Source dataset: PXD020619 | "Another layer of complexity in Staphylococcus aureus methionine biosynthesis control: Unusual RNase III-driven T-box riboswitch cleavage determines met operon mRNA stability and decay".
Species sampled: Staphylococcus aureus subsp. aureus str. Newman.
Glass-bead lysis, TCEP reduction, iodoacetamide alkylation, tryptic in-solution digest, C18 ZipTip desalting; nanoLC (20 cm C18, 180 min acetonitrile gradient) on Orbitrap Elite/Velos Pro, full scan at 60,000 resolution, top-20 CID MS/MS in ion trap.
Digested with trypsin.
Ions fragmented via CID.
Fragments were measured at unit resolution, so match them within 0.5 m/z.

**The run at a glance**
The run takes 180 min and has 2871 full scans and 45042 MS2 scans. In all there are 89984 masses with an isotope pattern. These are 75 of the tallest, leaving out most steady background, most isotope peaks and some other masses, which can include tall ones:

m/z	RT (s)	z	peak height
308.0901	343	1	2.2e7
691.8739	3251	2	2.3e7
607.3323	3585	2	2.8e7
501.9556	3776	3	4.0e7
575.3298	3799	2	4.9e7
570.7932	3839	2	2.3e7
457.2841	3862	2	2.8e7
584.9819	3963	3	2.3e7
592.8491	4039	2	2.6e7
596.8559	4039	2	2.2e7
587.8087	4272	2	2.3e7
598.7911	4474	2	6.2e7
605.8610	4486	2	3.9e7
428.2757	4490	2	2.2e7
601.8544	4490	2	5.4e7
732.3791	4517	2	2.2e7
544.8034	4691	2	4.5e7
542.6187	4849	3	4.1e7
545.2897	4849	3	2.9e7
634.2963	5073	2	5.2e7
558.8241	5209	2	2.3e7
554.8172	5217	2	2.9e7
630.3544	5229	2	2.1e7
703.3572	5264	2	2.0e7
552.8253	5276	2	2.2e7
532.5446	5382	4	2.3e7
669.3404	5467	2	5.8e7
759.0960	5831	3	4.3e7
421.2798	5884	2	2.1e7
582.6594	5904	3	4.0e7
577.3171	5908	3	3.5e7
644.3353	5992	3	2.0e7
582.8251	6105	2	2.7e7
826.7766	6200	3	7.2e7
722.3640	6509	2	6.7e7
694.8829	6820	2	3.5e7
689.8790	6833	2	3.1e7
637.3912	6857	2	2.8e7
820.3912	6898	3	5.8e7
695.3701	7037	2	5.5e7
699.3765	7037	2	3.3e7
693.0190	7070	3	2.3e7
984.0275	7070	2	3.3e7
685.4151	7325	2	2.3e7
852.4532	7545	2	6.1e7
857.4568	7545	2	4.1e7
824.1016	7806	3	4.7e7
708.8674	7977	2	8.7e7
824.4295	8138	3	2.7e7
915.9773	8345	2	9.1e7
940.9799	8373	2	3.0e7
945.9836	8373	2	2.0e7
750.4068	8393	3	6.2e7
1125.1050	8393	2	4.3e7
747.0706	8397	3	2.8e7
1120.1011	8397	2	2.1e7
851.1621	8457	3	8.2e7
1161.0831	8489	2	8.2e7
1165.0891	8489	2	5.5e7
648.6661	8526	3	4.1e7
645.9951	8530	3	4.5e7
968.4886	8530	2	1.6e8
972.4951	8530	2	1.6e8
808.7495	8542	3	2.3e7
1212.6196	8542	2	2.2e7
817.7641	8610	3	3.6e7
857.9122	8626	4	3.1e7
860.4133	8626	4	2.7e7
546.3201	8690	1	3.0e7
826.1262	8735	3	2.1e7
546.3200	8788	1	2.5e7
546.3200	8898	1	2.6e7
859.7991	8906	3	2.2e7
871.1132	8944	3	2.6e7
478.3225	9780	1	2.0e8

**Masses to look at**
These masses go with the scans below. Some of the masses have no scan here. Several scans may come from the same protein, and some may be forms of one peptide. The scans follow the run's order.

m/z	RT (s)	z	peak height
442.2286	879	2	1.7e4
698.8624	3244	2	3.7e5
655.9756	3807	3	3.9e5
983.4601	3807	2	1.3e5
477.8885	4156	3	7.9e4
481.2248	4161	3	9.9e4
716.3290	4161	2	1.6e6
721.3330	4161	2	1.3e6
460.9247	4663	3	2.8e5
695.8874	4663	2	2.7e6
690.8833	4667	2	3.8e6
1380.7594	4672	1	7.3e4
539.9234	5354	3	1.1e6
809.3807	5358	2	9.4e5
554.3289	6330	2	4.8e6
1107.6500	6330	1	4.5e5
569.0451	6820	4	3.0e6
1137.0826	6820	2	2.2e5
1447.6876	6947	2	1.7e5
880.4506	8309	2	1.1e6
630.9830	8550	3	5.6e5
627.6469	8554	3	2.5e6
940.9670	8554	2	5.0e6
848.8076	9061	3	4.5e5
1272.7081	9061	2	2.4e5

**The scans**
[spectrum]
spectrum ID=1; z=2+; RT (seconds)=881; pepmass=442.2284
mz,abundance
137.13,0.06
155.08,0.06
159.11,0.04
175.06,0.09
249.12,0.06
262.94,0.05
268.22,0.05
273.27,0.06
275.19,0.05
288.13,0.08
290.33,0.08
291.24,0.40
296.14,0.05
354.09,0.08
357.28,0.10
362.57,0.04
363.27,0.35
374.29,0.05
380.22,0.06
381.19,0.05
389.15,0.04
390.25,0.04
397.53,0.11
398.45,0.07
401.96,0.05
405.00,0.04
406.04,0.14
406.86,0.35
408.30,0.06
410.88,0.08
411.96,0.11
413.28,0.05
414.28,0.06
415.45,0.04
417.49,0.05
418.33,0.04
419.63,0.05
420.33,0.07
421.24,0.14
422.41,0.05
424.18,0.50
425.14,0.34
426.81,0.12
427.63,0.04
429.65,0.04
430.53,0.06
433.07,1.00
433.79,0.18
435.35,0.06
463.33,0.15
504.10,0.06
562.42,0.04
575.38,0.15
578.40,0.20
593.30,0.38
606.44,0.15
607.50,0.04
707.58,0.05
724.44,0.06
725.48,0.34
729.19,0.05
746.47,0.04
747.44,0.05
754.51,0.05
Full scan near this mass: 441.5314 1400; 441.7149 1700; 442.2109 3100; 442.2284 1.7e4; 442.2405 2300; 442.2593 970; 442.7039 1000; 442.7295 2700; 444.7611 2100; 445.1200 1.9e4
Best match: ASFDGDK[Label:13C(6)15N(2)]K[Label:13C(6)15N(2)], 0.99
Protein: 6-phosphogluconate dehydrogenase, decarboxylating (gnd, P63334)
Fragment ions:
* 137.13 = y1-H2O+
* 159.11 = b2+
* 273.27 = y2-H2O+
* 288.13 = b3-H2O+
* 291.24 = y2+
* 363.27 = y6++
* 406.86 = y7++
* 421.24 = b4+
* 422.41 = b4+ iso1
* 433.07 = p-H2O++
* 463.33 = y4+
* 578.40 = y5+
* 593.30 = b6+
* 725.48 = y6+

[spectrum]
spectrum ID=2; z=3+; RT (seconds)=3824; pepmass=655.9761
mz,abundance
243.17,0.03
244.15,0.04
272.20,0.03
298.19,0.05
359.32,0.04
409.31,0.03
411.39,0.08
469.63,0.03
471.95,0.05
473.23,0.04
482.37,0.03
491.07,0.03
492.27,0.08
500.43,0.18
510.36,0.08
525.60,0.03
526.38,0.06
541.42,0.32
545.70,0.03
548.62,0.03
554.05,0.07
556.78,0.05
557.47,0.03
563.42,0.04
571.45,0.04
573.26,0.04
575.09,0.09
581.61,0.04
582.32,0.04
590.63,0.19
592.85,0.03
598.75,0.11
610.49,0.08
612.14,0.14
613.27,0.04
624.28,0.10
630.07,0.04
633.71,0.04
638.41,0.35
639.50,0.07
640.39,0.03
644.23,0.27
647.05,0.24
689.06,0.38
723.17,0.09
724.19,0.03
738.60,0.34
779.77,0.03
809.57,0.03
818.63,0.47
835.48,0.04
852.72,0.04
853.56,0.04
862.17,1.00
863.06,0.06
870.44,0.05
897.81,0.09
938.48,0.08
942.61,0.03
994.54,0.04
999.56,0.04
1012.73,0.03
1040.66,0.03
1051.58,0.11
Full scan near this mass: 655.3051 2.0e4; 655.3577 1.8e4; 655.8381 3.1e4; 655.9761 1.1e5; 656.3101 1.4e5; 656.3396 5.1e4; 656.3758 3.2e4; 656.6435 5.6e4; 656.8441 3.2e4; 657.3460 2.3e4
Best match: DGASC[Carbamidomethyl]VTYIGPNGAGHYVK, 0.99
Protein: 6-phosphogluconate dehydrogenase, decarboxylating (gnd, P63334)
Fragment ions:
* 244.15 = b3+
* 409.31 = y3+
* 471.95 = y9++
* 473.23 = b5-H2O+
* 491.07 = b5+
* 500.43 = y10++
* 556.78 = y11++
* 575.09 = y16+++
* 598.75 = y17+++
* 638.41 = y12++
* 647.05 = b13++
* 689.06 = y13++
* 738.60 = y14++
* 818.63 = y15++
* 862.17 = y16++
* 897.81 = y17++
* 942.61 = y9+
* 999.56 = y10+

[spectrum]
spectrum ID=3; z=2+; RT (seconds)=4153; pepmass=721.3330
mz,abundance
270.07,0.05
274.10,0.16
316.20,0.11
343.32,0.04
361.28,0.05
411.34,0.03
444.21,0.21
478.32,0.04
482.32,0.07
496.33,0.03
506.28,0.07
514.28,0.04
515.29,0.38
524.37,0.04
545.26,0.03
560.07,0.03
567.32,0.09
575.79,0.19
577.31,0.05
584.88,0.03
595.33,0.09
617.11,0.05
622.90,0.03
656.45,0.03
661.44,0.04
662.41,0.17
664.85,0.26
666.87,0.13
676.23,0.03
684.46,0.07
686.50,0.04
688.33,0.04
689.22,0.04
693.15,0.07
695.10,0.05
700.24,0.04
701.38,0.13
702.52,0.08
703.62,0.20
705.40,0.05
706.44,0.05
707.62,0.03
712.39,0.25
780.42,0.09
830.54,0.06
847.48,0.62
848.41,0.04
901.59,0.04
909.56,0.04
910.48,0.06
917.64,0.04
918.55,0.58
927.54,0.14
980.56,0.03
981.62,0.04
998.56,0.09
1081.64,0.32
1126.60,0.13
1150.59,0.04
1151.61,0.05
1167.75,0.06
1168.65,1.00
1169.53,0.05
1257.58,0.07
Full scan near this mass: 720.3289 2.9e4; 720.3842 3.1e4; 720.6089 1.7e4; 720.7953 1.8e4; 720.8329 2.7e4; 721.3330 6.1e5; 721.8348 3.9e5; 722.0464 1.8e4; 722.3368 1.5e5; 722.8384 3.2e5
Best match: IC[Carbamidomethyl]SYAQGFAQMR[Label:13C(6)15N(4)], 0.99
Protein: 6-phosphogluconate dehydrogenase, decarboxylating (gnd, P63334)
Fragment ions:
* 274.10 = b2+
* 316.20 = y2+
* 343.32 = b3-H2O+
* 361.28 = b3+
* 444.21 = y3+
* 496.33 = a4+
* 506.28 = b4-H2O+
* 515.29 = y4+
* 524.37 = b4+
* 567.32 = a5+
* 577.31 = b5-H2O+
* 584.88 = y10++
* 595.33 = b5+
* 662.41 = y5+
* 664.85 = y11++
* 701.38 = y6-H2O+
* 705.40 = b6-H2O+
* 706.44 = b6-NH3+
* 712.39 = p-H2O++
* 780.42 = b7+
* 830.54 = y7-NH3+
* 847.48 = y7+
* 848.41 = y7+ iso1
* 901.59 = y8-NH3+
* 909.56 = b8-H2O+
* 910.48 = b8-NH3+
* 918.55 = y8+
* 927.54 = b8+
* 980.56 = b9-H2O+
* 998.56 = b9+
* 1081.64 = y9+
* 1126.60 = b10+
* 1150.59 = y10-H2O+
* 1151.61 = y10-NH3+
* 1168.65 = y10+
* 1169.53 = y10+ iso1
* 1257.58 = b11+

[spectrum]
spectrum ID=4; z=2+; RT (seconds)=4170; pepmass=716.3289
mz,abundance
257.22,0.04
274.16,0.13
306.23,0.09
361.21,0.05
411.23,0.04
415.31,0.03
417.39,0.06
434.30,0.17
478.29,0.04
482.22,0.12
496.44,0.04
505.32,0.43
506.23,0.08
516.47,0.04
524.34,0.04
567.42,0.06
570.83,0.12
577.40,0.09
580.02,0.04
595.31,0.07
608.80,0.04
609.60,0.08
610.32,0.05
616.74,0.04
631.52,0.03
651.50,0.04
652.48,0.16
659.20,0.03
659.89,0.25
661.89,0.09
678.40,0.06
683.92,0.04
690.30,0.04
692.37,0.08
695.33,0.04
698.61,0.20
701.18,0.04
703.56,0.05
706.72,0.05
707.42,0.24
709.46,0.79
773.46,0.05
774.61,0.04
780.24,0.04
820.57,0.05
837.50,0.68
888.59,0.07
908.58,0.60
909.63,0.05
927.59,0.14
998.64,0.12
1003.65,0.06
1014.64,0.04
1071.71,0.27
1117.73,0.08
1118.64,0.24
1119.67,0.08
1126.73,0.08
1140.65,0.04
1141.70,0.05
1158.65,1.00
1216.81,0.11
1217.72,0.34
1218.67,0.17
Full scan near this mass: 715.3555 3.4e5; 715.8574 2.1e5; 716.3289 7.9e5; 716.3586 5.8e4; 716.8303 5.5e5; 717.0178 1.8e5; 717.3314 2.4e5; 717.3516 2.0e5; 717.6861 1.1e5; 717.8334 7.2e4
Compared with scan 3, this peptide measures about 10.01 Da lighter. Shared peaks include that scan's b2+, b3+, b4+, b5+, b8+, b9+ and b10+. Shifted by that mass: scan 3's y2+ to 306.23, y3+ to 434.30, y4+ to 505.32, y5+ to 652.48, y7+ to 837.50.
Best match: IC[Carbamidomethyl]SYAQGFAQMR, 0.99
Protein: 6-phosphogluconate dehydrogenase, decarboxylating (gnd, P63334)
Fragment ions:
* 274.16 = b2+
* 306.23 = y2+
* 361.21 = b3+
* 417.39 = y3-NH3+
* 434.30 = y3+
* 505.32 = y4+
* 524.34 = b4+
* 567.42 = a5+
* 570.83 = y10-H2O++
* 577.40 = b5-H2O+
* 580.02 = y10++
* 595.31 = b5+
* 652.48 = y5+
* 659.89 = y11++
* 692.37 = y6-NH3+
* 707.42 = p-H2O++
* 709.46 = y6+
* 820.57 = y7-NH3+
* 837.50 = y7+
* 908.58 = y8+
* 927.59 = b8+
* 998.64 = b9+
* 1071.71 = y9+
* 1126.73 = b10+
* 1140.65 = y10-H2O+
* 1141.70 = y10-NH3+
* 1158.65 = y10+

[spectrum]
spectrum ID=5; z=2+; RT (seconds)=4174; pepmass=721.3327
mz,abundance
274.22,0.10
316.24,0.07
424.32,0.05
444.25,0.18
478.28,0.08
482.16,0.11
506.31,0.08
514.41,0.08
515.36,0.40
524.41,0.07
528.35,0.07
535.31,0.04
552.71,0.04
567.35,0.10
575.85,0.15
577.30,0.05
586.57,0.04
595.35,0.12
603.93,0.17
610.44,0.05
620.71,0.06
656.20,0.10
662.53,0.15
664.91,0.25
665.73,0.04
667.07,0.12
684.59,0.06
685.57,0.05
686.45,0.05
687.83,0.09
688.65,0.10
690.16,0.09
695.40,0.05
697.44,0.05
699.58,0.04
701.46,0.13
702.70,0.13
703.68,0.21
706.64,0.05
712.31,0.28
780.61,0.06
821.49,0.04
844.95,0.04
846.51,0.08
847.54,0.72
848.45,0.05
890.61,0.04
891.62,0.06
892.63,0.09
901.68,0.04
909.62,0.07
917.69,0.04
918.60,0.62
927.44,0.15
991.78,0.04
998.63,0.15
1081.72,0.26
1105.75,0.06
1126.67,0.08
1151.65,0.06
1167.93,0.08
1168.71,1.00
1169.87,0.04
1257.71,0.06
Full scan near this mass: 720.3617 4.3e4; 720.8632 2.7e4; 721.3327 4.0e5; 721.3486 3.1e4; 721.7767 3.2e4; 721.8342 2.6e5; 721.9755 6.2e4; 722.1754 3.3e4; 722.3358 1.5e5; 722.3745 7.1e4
Same precursor as scan 3 and at about the same time. Recurring here: that scan's y3+, y4+, y5+, y7+, y8+, y9+, y10+ and y11++.
Best match: IC[Carbamidomethyl]SYAQGFAQMR[Label:13C(6)15N(4)], 0.99
Protein: 6-phosphogluconate dehydrogenase, decarboxylating (gnd, P63334)
Fragment ions:
* 274.22 = b2+
* 316.24 = y2+
* 424.32 = y7++
* 444.25 = y3+
* 506.31 = b4-H2O+
* 515.36 = y4+
* 524.41 = b4+
* 567.35 = a5+
* 575.85 = y10-H2O++
* 577.30 = b5-H2O+
* 595.35 = b5+
* 662.53 = y5+
* 664.91 = y11++
* 695.40 = a6+
* 701.46 = y6-H2O+
* 712.31 = p-H2O++
* 847.54 = y7+
* 848.45 = y7+ iso1
* 909.62 = b8-H2O+
* 918.60 = y8+
* 927.44 = b8+
* 998.63 = b9+
* 1081.72 = y9+
* 1126.67 = b10+
* 1151.65 = y10-NH3+
* 1168.71 = y10+
* 1169.87 = y10+ iso1
* 1257.71 = b11+

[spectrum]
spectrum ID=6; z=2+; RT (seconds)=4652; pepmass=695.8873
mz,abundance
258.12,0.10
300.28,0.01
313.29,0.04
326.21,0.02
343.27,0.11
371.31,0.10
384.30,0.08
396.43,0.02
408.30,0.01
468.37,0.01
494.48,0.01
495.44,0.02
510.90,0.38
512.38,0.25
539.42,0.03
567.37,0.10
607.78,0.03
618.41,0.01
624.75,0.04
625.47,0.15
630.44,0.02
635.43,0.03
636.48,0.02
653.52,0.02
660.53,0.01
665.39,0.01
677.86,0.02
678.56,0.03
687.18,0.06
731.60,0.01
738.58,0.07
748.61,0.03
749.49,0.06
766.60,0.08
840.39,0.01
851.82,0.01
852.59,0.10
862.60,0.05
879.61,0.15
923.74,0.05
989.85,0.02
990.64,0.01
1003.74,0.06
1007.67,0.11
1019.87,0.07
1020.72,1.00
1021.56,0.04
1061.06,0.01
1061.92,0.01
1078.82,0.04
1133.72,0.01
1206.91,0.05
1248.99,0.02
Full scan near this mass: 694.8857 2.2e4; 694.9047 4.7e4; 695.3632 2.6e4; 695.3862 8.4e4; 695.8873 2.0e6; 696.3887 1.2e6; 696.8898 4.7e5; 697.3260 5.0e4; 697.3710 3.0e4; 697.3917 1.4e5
Best match: AADLPANLIQAQR[Label:13C(6)15N(4)], 0.99
Protein: 6-phosphogluconate dehydrogenase, decarboxylating (gnd, P63334)
Fragment ions:
* 258.12 = b3+
* 313.29 = y2+
* 343.27 = a4+
* 371.31 = b4+
* 384.30 = y3+
* 468.37 = b5+
* 495.44 = y4-NH3+
* 510.90 = y9++
* 512.38 = y4+
* 539.42 = b6+
* 567.37 = y10++
* 625.47 = y5+
* 635.43 = b7-H2O+
* 653.52 = b7+
* 687.18 = p-H2O++
* 738.58 = y6+
* 748.61 = b8-H2O+
* 749.49 = b8-NH3+
* 766.60 = b8+
* 852.59 = y7+
* 862.60 = b9-NH3+
* 879.61 = b9+
* 923.74 = y8+
* 1003.74 = y9-NH3+
* 1007.67 = b10+
* 1020.72 = y9+
* 1021.56 = y9+ iso1
* 1078.82 = b11+
* 1206.91 = b12+

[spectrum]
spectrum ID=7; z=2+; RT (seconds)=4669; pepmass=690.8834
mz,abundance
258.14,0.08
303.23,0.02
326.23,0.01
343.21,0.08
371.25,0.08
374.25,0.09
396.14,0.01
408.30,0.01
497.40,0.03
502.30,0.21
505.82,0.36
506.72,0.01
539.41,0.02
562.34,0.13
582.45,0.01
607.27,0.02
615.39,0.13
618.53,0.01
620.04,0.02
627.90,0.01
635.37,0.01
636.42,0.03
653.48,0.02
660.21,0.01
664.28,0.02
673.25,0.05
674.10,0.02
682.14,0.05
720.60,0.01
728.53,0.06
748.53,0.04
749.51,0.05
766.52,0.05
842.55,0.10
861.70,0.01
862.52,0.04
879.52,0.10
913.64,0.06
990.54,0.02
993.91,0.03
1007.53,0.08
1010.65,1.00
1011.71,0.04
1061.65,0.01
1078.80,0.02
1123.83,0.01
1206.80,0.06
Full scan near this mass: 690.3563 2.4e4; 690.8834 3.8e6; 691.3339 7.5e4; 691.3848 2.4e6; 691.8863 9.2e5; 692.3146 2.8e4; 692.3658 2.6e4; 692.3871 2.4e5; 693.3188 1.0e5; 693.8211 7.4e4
Against scan 6, this peptide measures about 10.01 Da lighter. The peaks in common include scan 6's b3+, b4+, b8+, b9+, b10+ and b12+. Moved by the same mass: that scan's y2+ to 303.23, y3+ to 374.25, y4+ to 502.30, y5+ to 615.39, y6+ to 728.53.
Best match: AADLPANLIQAQR, 0.99
Protein: 6-phosphogluconate dehydrogenase, decarboxylating (gnd, P63334)
Fragment ions:
* 258.14 = b3+
* 303.23 = y2+
* 343.21 = a4+
* 371.25 = b4+
* 374.25 = y3+
* 502.30 = y4+
* 505.82 = y9++
* 562.34 = y10++
* 615.39 = y5+
* 635.37 = b7-H2O+
* 636.42 = b7-NH3+
* 682.14 = p-H2O++
* 728.53 = y6+
* 748.53 = b8-H2O+
* 749.51 = b8-NH3+
* 766.52 = b8+
* 842.55 = y7+
* 862.52 = b9-NH3+
* 879.52 = b9+
* 913.64 = y8+
* 1007.53 = b10+
* 1010.65 = y9+
* 1011.71 = y9+ iso1
* 1206.80 = b12+

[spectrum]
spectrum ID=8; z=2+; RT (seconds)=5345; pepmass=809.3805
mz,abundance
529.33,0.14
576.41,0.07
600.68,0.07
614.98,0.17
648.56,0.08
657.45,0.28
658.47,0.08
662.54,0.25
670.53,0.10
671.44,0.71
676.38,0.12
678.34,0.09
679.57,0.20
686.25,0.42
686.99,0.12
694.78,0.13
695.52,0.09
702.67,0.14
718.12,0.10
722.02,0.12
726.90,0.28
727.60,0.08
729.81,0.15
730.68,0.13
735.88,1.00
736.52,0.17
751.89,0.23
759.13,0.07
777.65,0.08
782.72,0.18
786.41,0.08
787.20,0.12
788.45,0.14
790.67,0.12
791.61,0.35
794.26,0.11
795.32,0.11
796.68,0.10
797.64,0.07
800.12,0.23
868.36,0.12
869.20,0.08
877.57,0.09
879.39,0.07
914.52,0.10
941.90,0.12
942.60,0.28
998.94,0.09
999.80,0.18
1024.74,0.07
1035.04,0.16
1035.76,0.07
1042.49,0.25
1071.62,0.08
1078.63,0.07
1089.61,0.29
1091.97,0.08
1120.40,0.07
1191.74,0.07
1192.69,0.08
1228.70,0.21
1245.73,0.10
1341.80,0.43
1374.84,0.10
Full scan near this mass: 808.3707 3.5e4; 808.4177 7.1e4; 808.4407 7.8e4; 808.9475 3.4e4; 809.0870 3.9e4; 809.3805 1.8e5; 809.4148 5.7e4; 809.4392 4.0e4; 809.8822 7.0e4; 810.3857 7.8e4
Best match: DKEGVFHTQWIEE, 0.99
Protein: 6-phosphogluconate dehydrogenase, decarboxylating (gnd, P63334)
Fragment ions:
* 529.33 = b5+
* 576.41 = y4+
* 671.44 = b11++
* 676.38 = b6+
* 735.88 = b12++
* 788.45 = y6-NH3+
* 914.52 = b8+
* 942.60 = y7+
* 1042.49 = b9+
* 1071.62 = y8-H2O+
* 1089.61 = y8+
* 1228.70 = b10+
* 1245.73 = y10+
* 1341.80 = b11+
* 1374.84 = y11+

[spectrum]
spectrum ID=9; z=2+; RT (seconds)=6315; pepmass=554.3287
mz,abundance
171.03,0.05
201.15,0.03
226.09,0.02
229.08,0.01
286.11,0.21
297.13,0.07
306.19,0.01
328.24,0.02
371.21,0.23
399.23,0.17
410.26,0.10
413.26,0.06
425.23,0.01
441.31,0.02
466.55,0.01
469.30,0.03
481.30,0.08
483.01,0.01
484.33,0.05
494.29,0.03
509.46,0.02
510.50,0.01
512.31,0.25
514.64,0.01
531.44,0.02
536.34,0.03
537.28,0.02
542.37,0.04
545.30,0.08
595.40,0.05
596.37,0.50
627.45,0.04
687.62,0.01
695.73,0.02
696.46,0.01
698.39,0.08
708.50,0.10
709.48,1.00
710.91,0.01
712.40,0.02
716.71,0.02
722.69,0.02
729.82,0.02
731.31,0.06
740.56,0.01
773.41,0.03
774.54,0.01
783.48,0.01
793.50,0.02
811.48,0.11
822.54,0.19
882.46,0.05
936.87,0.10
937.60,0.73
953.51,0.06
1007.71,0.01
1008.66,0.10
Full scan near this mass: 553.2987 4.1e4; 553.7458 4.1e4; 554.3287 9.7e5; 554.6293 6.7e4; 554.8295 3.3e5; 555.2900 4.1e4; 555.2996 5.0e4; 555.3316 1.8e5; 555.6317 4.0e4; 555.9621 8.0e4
Best match: VADILDAIAAK[Label:13C(6)15N(2)], 0.99
Protein: 6-phosphogluconate dehydrogenase, decarboxylating (gnd, P63334)
Fragment ions:
* 171.03 = b2+
* 286.11 = b3+
* 297.13 = y3+
* 371.21 = a4+
* 399.23 = b4+
* 410.26 = y4+
* 469.30 = y9++
* 481.30 = y5+
* 484.33 = a5+
* 494.29 = b5-H2O+
* 512.31 = b5+
* 545.30 = p-H2O++
* 596.37 = y6+
* 627.45 = b6+
* 698.39 = b7+
* 709.48 = y7+
* 811.48 = b8+
* 822.54 = y8+
* 882.46 = b9+
* 937.60 = y9+
* 953.51 = b10+
* 1008.66 = y10+

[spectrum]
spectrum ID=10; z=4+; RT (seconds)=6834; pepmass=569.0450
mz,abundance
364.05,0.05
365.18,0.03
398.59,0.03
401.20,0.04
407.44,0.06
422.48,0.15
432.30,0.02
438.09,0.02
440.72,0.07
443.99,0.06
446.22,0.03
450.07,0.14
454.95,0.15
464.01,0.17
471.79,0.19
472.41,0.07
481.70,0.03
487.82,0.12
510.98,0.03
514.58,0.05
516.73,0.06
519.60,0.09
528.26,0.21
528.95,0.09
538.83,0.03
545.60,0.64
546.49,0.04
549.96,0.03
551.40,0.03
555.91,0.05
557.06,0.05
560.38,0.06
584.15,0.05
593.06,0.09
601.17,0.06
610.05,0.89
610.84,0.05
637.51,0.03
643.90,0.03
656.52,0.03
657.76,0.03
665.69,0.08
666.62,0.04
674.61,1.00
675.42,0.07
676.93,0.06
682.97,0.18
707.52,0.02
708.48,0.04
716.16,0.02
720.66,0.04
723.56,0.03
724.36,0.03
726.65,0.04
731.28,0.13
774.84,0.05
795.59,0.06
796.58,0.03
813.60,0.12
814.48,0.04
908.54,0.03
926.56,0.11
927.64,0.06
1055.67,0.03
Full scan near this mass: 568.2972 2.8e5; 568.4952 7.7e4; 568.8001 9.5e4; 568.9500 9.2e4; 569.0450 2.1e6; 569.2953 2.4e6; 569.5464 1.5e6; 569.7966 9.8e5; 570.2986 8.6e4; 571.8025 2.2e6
Best match: NIHPTYSLEEFVNSLEKPR, 0.99
Protein: 6-phosphogluconate dehydrogenase, decarboxylating (gnd, P63334)
Fragment ions:
* 422.48 = y7++
* 450.07 = y11+++
* 464.01 = b8++
* 471.79 = y8++
* 487.82 = y12+++
* 519.60 = b9-H2O++
* 528.26 = b9++
* 545.60 = y9++
* 593.06 = b10++
* 610.05 = y10++
* 674.61 = y11++
* 682.97 = y17+++
* 731.28 = y12++
* 813.60 = b7+
* 814.48 = b7+ iso1
* 908.54 = b8-H2O+
* 926.56 = b8+
* 927.64 = b8+ iso1
* 1055.67 = b9+

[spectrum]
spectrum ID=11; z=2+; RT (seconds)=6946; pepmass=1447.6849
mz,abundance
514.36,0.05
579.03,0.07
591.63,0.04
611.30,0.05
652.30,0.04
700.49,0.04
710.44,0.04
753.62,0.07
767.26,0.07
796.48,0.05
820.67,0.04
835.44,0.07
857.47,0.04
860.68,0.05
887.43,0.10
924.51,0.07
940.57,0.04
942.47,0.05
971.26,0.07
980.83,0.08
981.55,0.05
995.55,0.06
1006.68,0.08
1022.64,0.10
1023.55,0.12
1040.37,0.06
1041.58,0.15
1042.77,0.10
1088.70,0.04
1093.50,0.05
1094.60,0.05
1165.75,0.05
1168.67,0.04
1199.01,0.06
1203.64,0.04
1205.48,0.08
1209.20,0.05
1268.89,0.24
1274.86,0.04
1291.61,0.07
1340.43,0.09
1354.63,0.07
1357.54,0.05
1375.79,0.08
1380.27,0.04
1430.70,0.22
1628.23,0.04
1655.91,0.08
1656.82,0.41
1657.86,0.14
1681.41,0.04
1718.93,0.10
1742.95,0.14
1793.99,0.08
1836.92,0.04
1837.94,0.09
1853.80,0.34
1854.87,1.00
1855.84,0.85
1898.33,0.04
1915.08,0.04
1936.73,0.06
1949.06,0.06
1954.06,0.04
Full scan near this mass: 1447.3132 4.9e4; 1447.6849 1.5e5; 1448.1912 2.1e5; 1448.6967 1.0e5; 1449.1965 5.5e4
Best match: no peptide assigned

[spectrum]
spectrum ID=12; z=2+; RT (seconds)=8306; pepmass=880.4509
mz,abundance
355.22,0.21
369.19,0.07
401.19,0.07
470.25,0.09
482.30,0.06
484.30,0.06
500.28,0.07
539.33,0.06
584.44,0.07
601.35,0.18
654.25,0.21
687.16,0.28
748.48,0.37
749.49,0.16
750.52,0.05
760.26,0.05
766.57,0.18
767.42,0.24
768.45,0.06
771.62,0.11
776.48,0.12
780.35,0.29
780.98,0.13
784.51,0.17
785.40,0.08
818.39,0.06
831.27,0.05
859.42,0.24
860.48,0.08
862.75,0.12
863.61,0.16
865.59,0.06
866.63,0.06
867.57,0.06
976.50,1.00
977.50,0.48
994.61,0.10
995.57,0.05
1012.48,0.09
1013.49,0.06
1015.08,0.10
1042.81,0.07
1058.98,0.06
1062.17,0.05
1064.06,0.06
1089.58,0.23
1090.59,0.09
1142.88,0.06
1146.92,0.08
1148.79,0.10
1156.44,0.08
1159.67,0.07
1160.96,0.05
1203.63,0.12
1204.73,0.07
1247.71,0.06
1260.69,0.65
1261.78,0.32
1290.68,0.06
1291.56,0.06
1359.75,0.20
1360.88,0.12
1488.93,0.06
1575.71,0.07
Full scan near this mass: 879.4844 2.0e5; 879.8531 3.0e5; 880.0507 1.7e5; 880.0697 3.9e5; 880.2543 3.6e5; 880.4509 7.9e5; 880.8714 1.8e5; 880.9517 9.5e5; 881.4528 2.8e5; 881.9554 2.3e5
Best match: TVAEVGNIVEFMDGLR[Label:13C(6)15N(4)], 0.99
Protein: Uncharacterized protein (NWMN_0898, A0A0H3K791)
Fragment ions:
* 355.22 = y3+
* 401.19 = b4+
* 470.25 = y4+
* 482.30 = b5-H2O+
* 500.28 = b5+
* 539.33 = b6-H2O+
* 584.44 = y5-NH3+
* 601.35 = y5+
* 654.25 = b7-NH3+
* 748.48 = y6+
* 749.49 = y6+ iso1
* 766.57 = b8-H2O+
* 767.42 = b8-NH3+
* 768.45 = b8-NH3+ iso1
* 771.62 = y14-H2O++
* 780.35 = y14++
* 784.51 = b8+
* 785.40 = b8+ iso1
* 859.42 = y7-H2O+
* 865.59 = b9-H2O+
* 866.63 = b9-NH3+
* 976.50 = y8+
* 977.50 = y8+ iso1
* 994.61 = b10-H2O+
* 1012.48 = b10+
* 1013.49 = b10+ iso1
* 1089.58 = y9+
* 1090.59 = y9+ iso1
* 1159.67 = b11+
* 1203.63 = y10+
* 1204.73 = y10+ iso1
* 1260.69 = y11+
* 1261.78 = y11+ iso1
* 1290.68 = b12+
* 1291.56 = b12+ iso1
* 1359.75 = y12+
* 1360.88 = y12+ iso1
* 1488.93 = y13+
* 1575.71 = b15+

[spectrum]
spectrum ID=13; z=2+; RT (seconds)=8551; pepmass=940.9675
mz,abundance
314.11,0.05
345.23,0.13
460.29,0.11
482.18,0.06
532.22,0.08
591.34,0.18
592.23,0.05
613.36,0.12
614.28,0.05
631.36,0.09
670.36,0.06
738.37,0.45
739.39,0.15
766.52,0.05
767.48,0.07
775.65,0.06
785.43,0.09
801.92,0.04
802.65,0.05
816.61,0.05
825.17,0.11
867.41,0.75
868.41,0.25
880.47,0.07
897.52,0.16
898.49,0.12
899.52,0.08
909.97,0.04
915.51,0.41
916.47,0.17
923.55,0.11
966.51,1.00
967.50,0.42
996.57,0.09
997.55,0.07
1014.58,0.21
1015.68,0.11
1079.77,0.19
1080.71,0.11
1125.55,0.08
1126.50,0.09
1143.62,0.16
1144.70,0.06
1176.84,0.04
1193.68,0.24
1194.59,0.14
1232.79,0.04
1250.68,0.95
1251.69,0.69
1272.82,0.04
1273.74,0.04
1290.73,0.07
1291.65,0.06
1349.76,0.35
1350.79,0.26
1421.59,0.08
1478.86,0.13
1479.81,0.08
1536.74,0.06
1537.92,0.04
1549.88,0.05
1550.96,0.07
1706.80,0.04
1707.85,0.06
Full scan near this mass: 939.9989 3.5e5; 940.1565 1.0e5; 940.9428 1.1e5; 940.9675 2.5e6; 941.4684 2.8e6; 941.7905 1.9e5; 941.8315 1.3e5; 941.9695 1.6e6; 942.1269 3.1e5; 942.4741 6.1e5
Best match: MTVAEVGNIVEFMDGLR, 0.99
Protein: Uncharacterized protein (NWMN_0898, A0A0H3K791)
Fragment ions:
* 314.11 = b3-H2O+
* 345.23 = y3+
* 460.29 = y4+
* 532.22 = b5+
* 591.34 = y5+
* 592.23 = y5+ iso1
* 613.36 = b6-H2O+
* 631.36 = b6+
* 670.36 = b7-H2O+
* 738.37 = y6+
* 739.39 = y6+ iso1
* 766.52 = y14-H2O++
* 775.65 = y14++
* 785.43 = b8-NH3+
* 825.17 = y15++
* 867.41 = y7+
* 868.41 = y7+ iso1
* 897.52 = b9-H2O+
* 915.51 = b9+
* 916.47 = b9+ iso1
* 966.51 = y8+
* 967.50 = y8+ iso1
* 996.57 = b10-H2O+
* 1014.58 = b10+
* 1015.68 = b10+ iso1
* 1079.77 = y9+
* 1080.71 = y9+ iso1
* 1125.55 = b11-H2O+
* 1126.50 = b11-NH3+
* 1143.62 = b11+
* 1144.70 = b11+ iso1
* 1193.68 = y10+
* 1194.59 = y10+ iso1
* 1232.79 = y11-H2O+
* 1250.68 = y11+
* 1251.69 = y11+ iso1
* 1272.82 = b12-H2O+
* 1273.74 = b12-NH3+
* 1290.73 = b12+
* 1291.65 = b12+ iso1
* 1349.76 = y12+
* 1350.79 = y12+ iso1
* 1421.59 = b13+
* 1478.86 = y13+
* 1479.81 = y13+ iso1
* 1536.74 = b14+
* 1537.92 = b14+ iso1
* 1549.88 = y14+
* 1706.80 = b16+

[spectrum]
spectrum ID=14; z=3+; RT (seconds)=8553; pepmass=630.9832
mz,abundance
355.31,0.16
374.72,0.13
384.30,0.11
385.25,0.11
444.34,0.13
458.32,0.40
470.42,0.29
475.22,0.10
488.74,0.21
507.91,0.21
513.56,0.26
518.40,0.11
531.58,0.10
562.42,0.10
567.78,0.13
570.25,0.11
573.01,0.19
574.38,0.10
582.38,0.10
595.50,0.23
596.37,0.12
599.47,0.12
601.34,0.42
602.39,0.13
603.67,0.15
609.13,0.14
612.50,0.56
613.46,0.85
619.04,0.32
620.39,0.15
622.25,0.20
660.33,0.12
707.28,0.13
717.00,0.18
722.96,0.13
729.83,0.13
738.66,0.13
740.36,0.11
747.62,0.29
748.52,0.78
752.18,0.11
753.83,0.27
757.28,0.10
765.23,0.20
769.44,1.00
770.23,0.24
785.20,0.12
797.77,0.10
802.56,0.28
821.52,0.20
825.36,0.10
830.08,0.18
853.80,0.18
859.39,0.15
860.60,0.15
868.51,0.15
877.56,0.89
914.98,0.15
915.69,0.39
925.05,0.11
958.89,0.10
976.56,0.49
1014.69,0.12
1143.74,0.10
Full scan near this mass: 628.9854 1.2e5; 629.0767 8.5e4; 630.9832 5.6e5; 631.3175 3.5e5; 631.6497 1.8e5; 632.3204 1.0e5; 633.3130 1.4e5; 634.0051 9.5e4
Compared with scan 13, this peptide measures about 10.01 Da heavier. The peaks in common include scan 13's b9+, b10+ and b11+. Shifted by that mass: scan 13's y3+ to 355.31, y4+ to 470.42, y5+ to 601.34, y6+ to 748.52, y7+ to 877.56.
Best match: MTVAEVGNIVEFMDGLR[Label:13C(6)15N(4)], 0.99
Protein: Uncharacterized protein (NWMN_0898, A0A0H3K791)
Fragment ions:
* 355.31 = y3+
* 458.32 = b9++
* 470.42 = y4+
* 507.91 = b10++
* 601.34 = y5+
* 613.46 = b6-H2O+
* 748.52 = y6+
* 797.77 = b15++
* 802.56 = b8+
* 830.08 = y15++
* 877.56 = y7+
* 915.69 = b9+
* 976.56 = y8+
* 1014.69 = b10+
* 1143.74 = b11+

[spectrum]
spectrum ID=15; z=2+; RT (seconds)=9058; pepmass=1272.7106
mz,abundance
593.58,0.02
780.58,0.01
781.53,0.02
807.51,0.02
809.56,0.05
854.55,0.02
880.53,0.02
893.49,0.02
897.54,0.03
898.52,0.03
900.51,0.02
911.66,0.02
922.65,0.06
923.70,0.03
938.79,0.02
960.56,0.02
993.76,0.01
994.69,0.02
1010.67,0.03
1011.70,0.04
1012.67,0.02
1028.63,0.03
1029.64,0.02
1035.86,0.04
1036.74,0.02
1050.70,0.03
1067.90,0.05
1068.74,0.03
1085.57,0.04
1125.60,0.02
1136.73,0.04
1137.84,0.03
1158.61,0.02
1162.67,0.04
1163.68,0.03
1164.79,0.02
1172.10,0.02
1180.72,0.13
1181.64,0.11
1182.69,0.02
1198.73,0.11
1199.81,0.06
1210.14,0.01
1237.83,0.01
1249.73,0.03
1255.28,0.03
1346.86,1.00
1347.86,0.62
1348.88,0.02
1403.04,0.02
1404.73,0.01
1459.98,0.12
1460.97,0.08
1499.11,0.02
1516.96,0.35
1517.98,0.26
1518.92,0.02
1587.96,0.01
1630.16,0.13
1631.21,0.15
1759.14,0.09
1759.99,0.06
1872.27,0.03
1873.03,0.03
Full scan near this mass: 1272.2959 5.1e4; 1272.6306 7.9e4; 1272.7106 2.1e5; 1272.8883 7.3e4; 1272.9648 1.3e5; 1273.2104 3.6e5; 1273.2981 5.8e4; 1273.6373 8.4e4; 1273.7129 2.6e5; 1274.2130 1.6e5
Best match: WTSINALELGIPLTIITESVFAR, 0.99
Protein: 6-phosphogluconate dehydrogenase, decarboxylating (gnd, P63334)
Fragment ions:
* 809.56 = y7+
* 897.54 = b8-H2O+
* 922.65 = y8+
* 923.70 = y8+ iso1
* 1010.67 = b9-H2O+
* 1011.70 = b9-NH3+
* 1012.67 = b9-NH3+ iso1
* 1028.63 = b9+
* 1029.64 = b9+ iso1
* 1035.86 = y9+
* 1036.74 = y9+ iso1
* 1136.73 = y10+
* 1137.84 = y10+ iso1
* 1180.72 = b11-H2O+
* 1181.64 = b11-H2O+ iso1
* 1198.73 = b11+
* 1199.81 = b11+ iso1
* 1249.73 = y11+
* 1346.86 = y12+
* 1347.86 = y12+ iso1
* 1459.98 = y13+
* 1460.97 = y13+ iso1
* 1516.96 = y14+
* 1517.98 = y14+ iso1
* 1630.16 = y15+
* 1631.21 = y15+ iso1
* 1759.14 = y16+
* 1759.99 = y16+ iso1
* 1872.27 = y17+

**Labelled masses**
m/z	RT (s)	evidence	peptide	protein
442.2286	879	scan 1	ASFDGDK[Label:13C(6)15N(2)]K[Label:13C(6)15N(2)]	gnd
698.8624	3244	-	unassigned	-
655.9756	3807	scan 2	DGASC[Carbamidomethyl]VTYIGPNGAGHYVK	gnd
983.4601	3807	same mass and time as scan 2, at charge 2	DGASC[Carbamidomethyl]VTYIGPNGAGHYVK	gnd
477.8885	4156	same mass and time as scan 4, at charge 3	IC[Carbamidomethyl]SYAQGFAQMR	gnd
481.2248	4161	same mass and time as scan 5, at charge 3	IC[Carbamidomethyl]SYAQGFAQMR[Label:13C(6)15N(4)]	gnd
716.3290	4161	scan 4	IC[Carbamidomethyl]SYAQGFAQMR	gnd
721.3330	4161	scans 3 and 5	IC[Carbamidomethyl]SYAQGFAQMR[Label:13C(6)15N(4)]	gnd
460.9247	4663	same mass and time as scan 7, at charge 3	AADLPANLIQAQR	gnd
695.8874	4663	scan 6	AADLPANLIQAQR[Label:13C(6)15N(4)]	gnd
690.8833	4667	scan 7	AADLPANLIQAQR	gnd
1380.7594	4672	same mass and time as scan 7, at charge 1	AADLPANLIQAQR	gnd
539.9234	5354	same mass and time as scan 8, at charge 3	DKEGVFHTQWIEE	gnd
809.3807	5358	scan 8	DKEGVFHTQWIEE	gnd
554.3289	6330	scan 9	VADILDAIAAK[Label:13C(6)15N(2)]	gnd
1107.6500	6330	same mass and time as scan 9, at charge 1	VADILDAIAAK[Label:13C(6)15N(2)]	gnd
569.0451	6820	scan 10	NIHPTYSLEEFVNSLEKPR	gnd
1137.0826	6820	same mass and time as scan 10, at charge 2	NIHPTYSLEEFVNSLEKPR	gnd
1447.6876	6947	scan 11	unassigned	-
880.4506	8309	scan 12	TVAEVGNIVEFMDGLR[Label:13C(6)15N(4)]	Uncharacterized protein (A0A0H3K791)
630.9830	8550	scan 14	MTVAEVGNIVEFMDGLR[Label:13C(6)15N(4)]	Uncharacterized protein (A0A0H3K791)
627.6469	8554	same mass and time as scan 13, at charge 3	MTVAEVGNIVEFMDGLR	Uncharacterized protein (A0A0H3K791)
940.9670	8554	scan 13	MTVAEVGNIVEFMDGLR	Uncharacterized protein (A0A0H3K791)
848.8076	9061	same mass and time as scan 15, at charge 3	WTSINALELGIPLTIITESVFAR	gnd
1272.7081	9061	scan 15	WTSINALELGIPLTIITESVFAR	gnd

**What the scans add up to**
- Scans 1, 2, 3, 4, 5, 6, 7, 8, 9, 10 and 15: 8 peptides of 6-phosphogluconate dehydrogenase, decarboxylating (gnd, P63334). These scans cover residues 49-67, 151-161, 164-182, 264-286, 307-314, 329-340, 432-444 and 456-468 of its 468 residues.
- Scans 12, 13 and 14: 2 peptides of Uncharacterized protein (NWMN_0898, A0A0H3K791). These scans cover residues 1-17 of its 58 residues.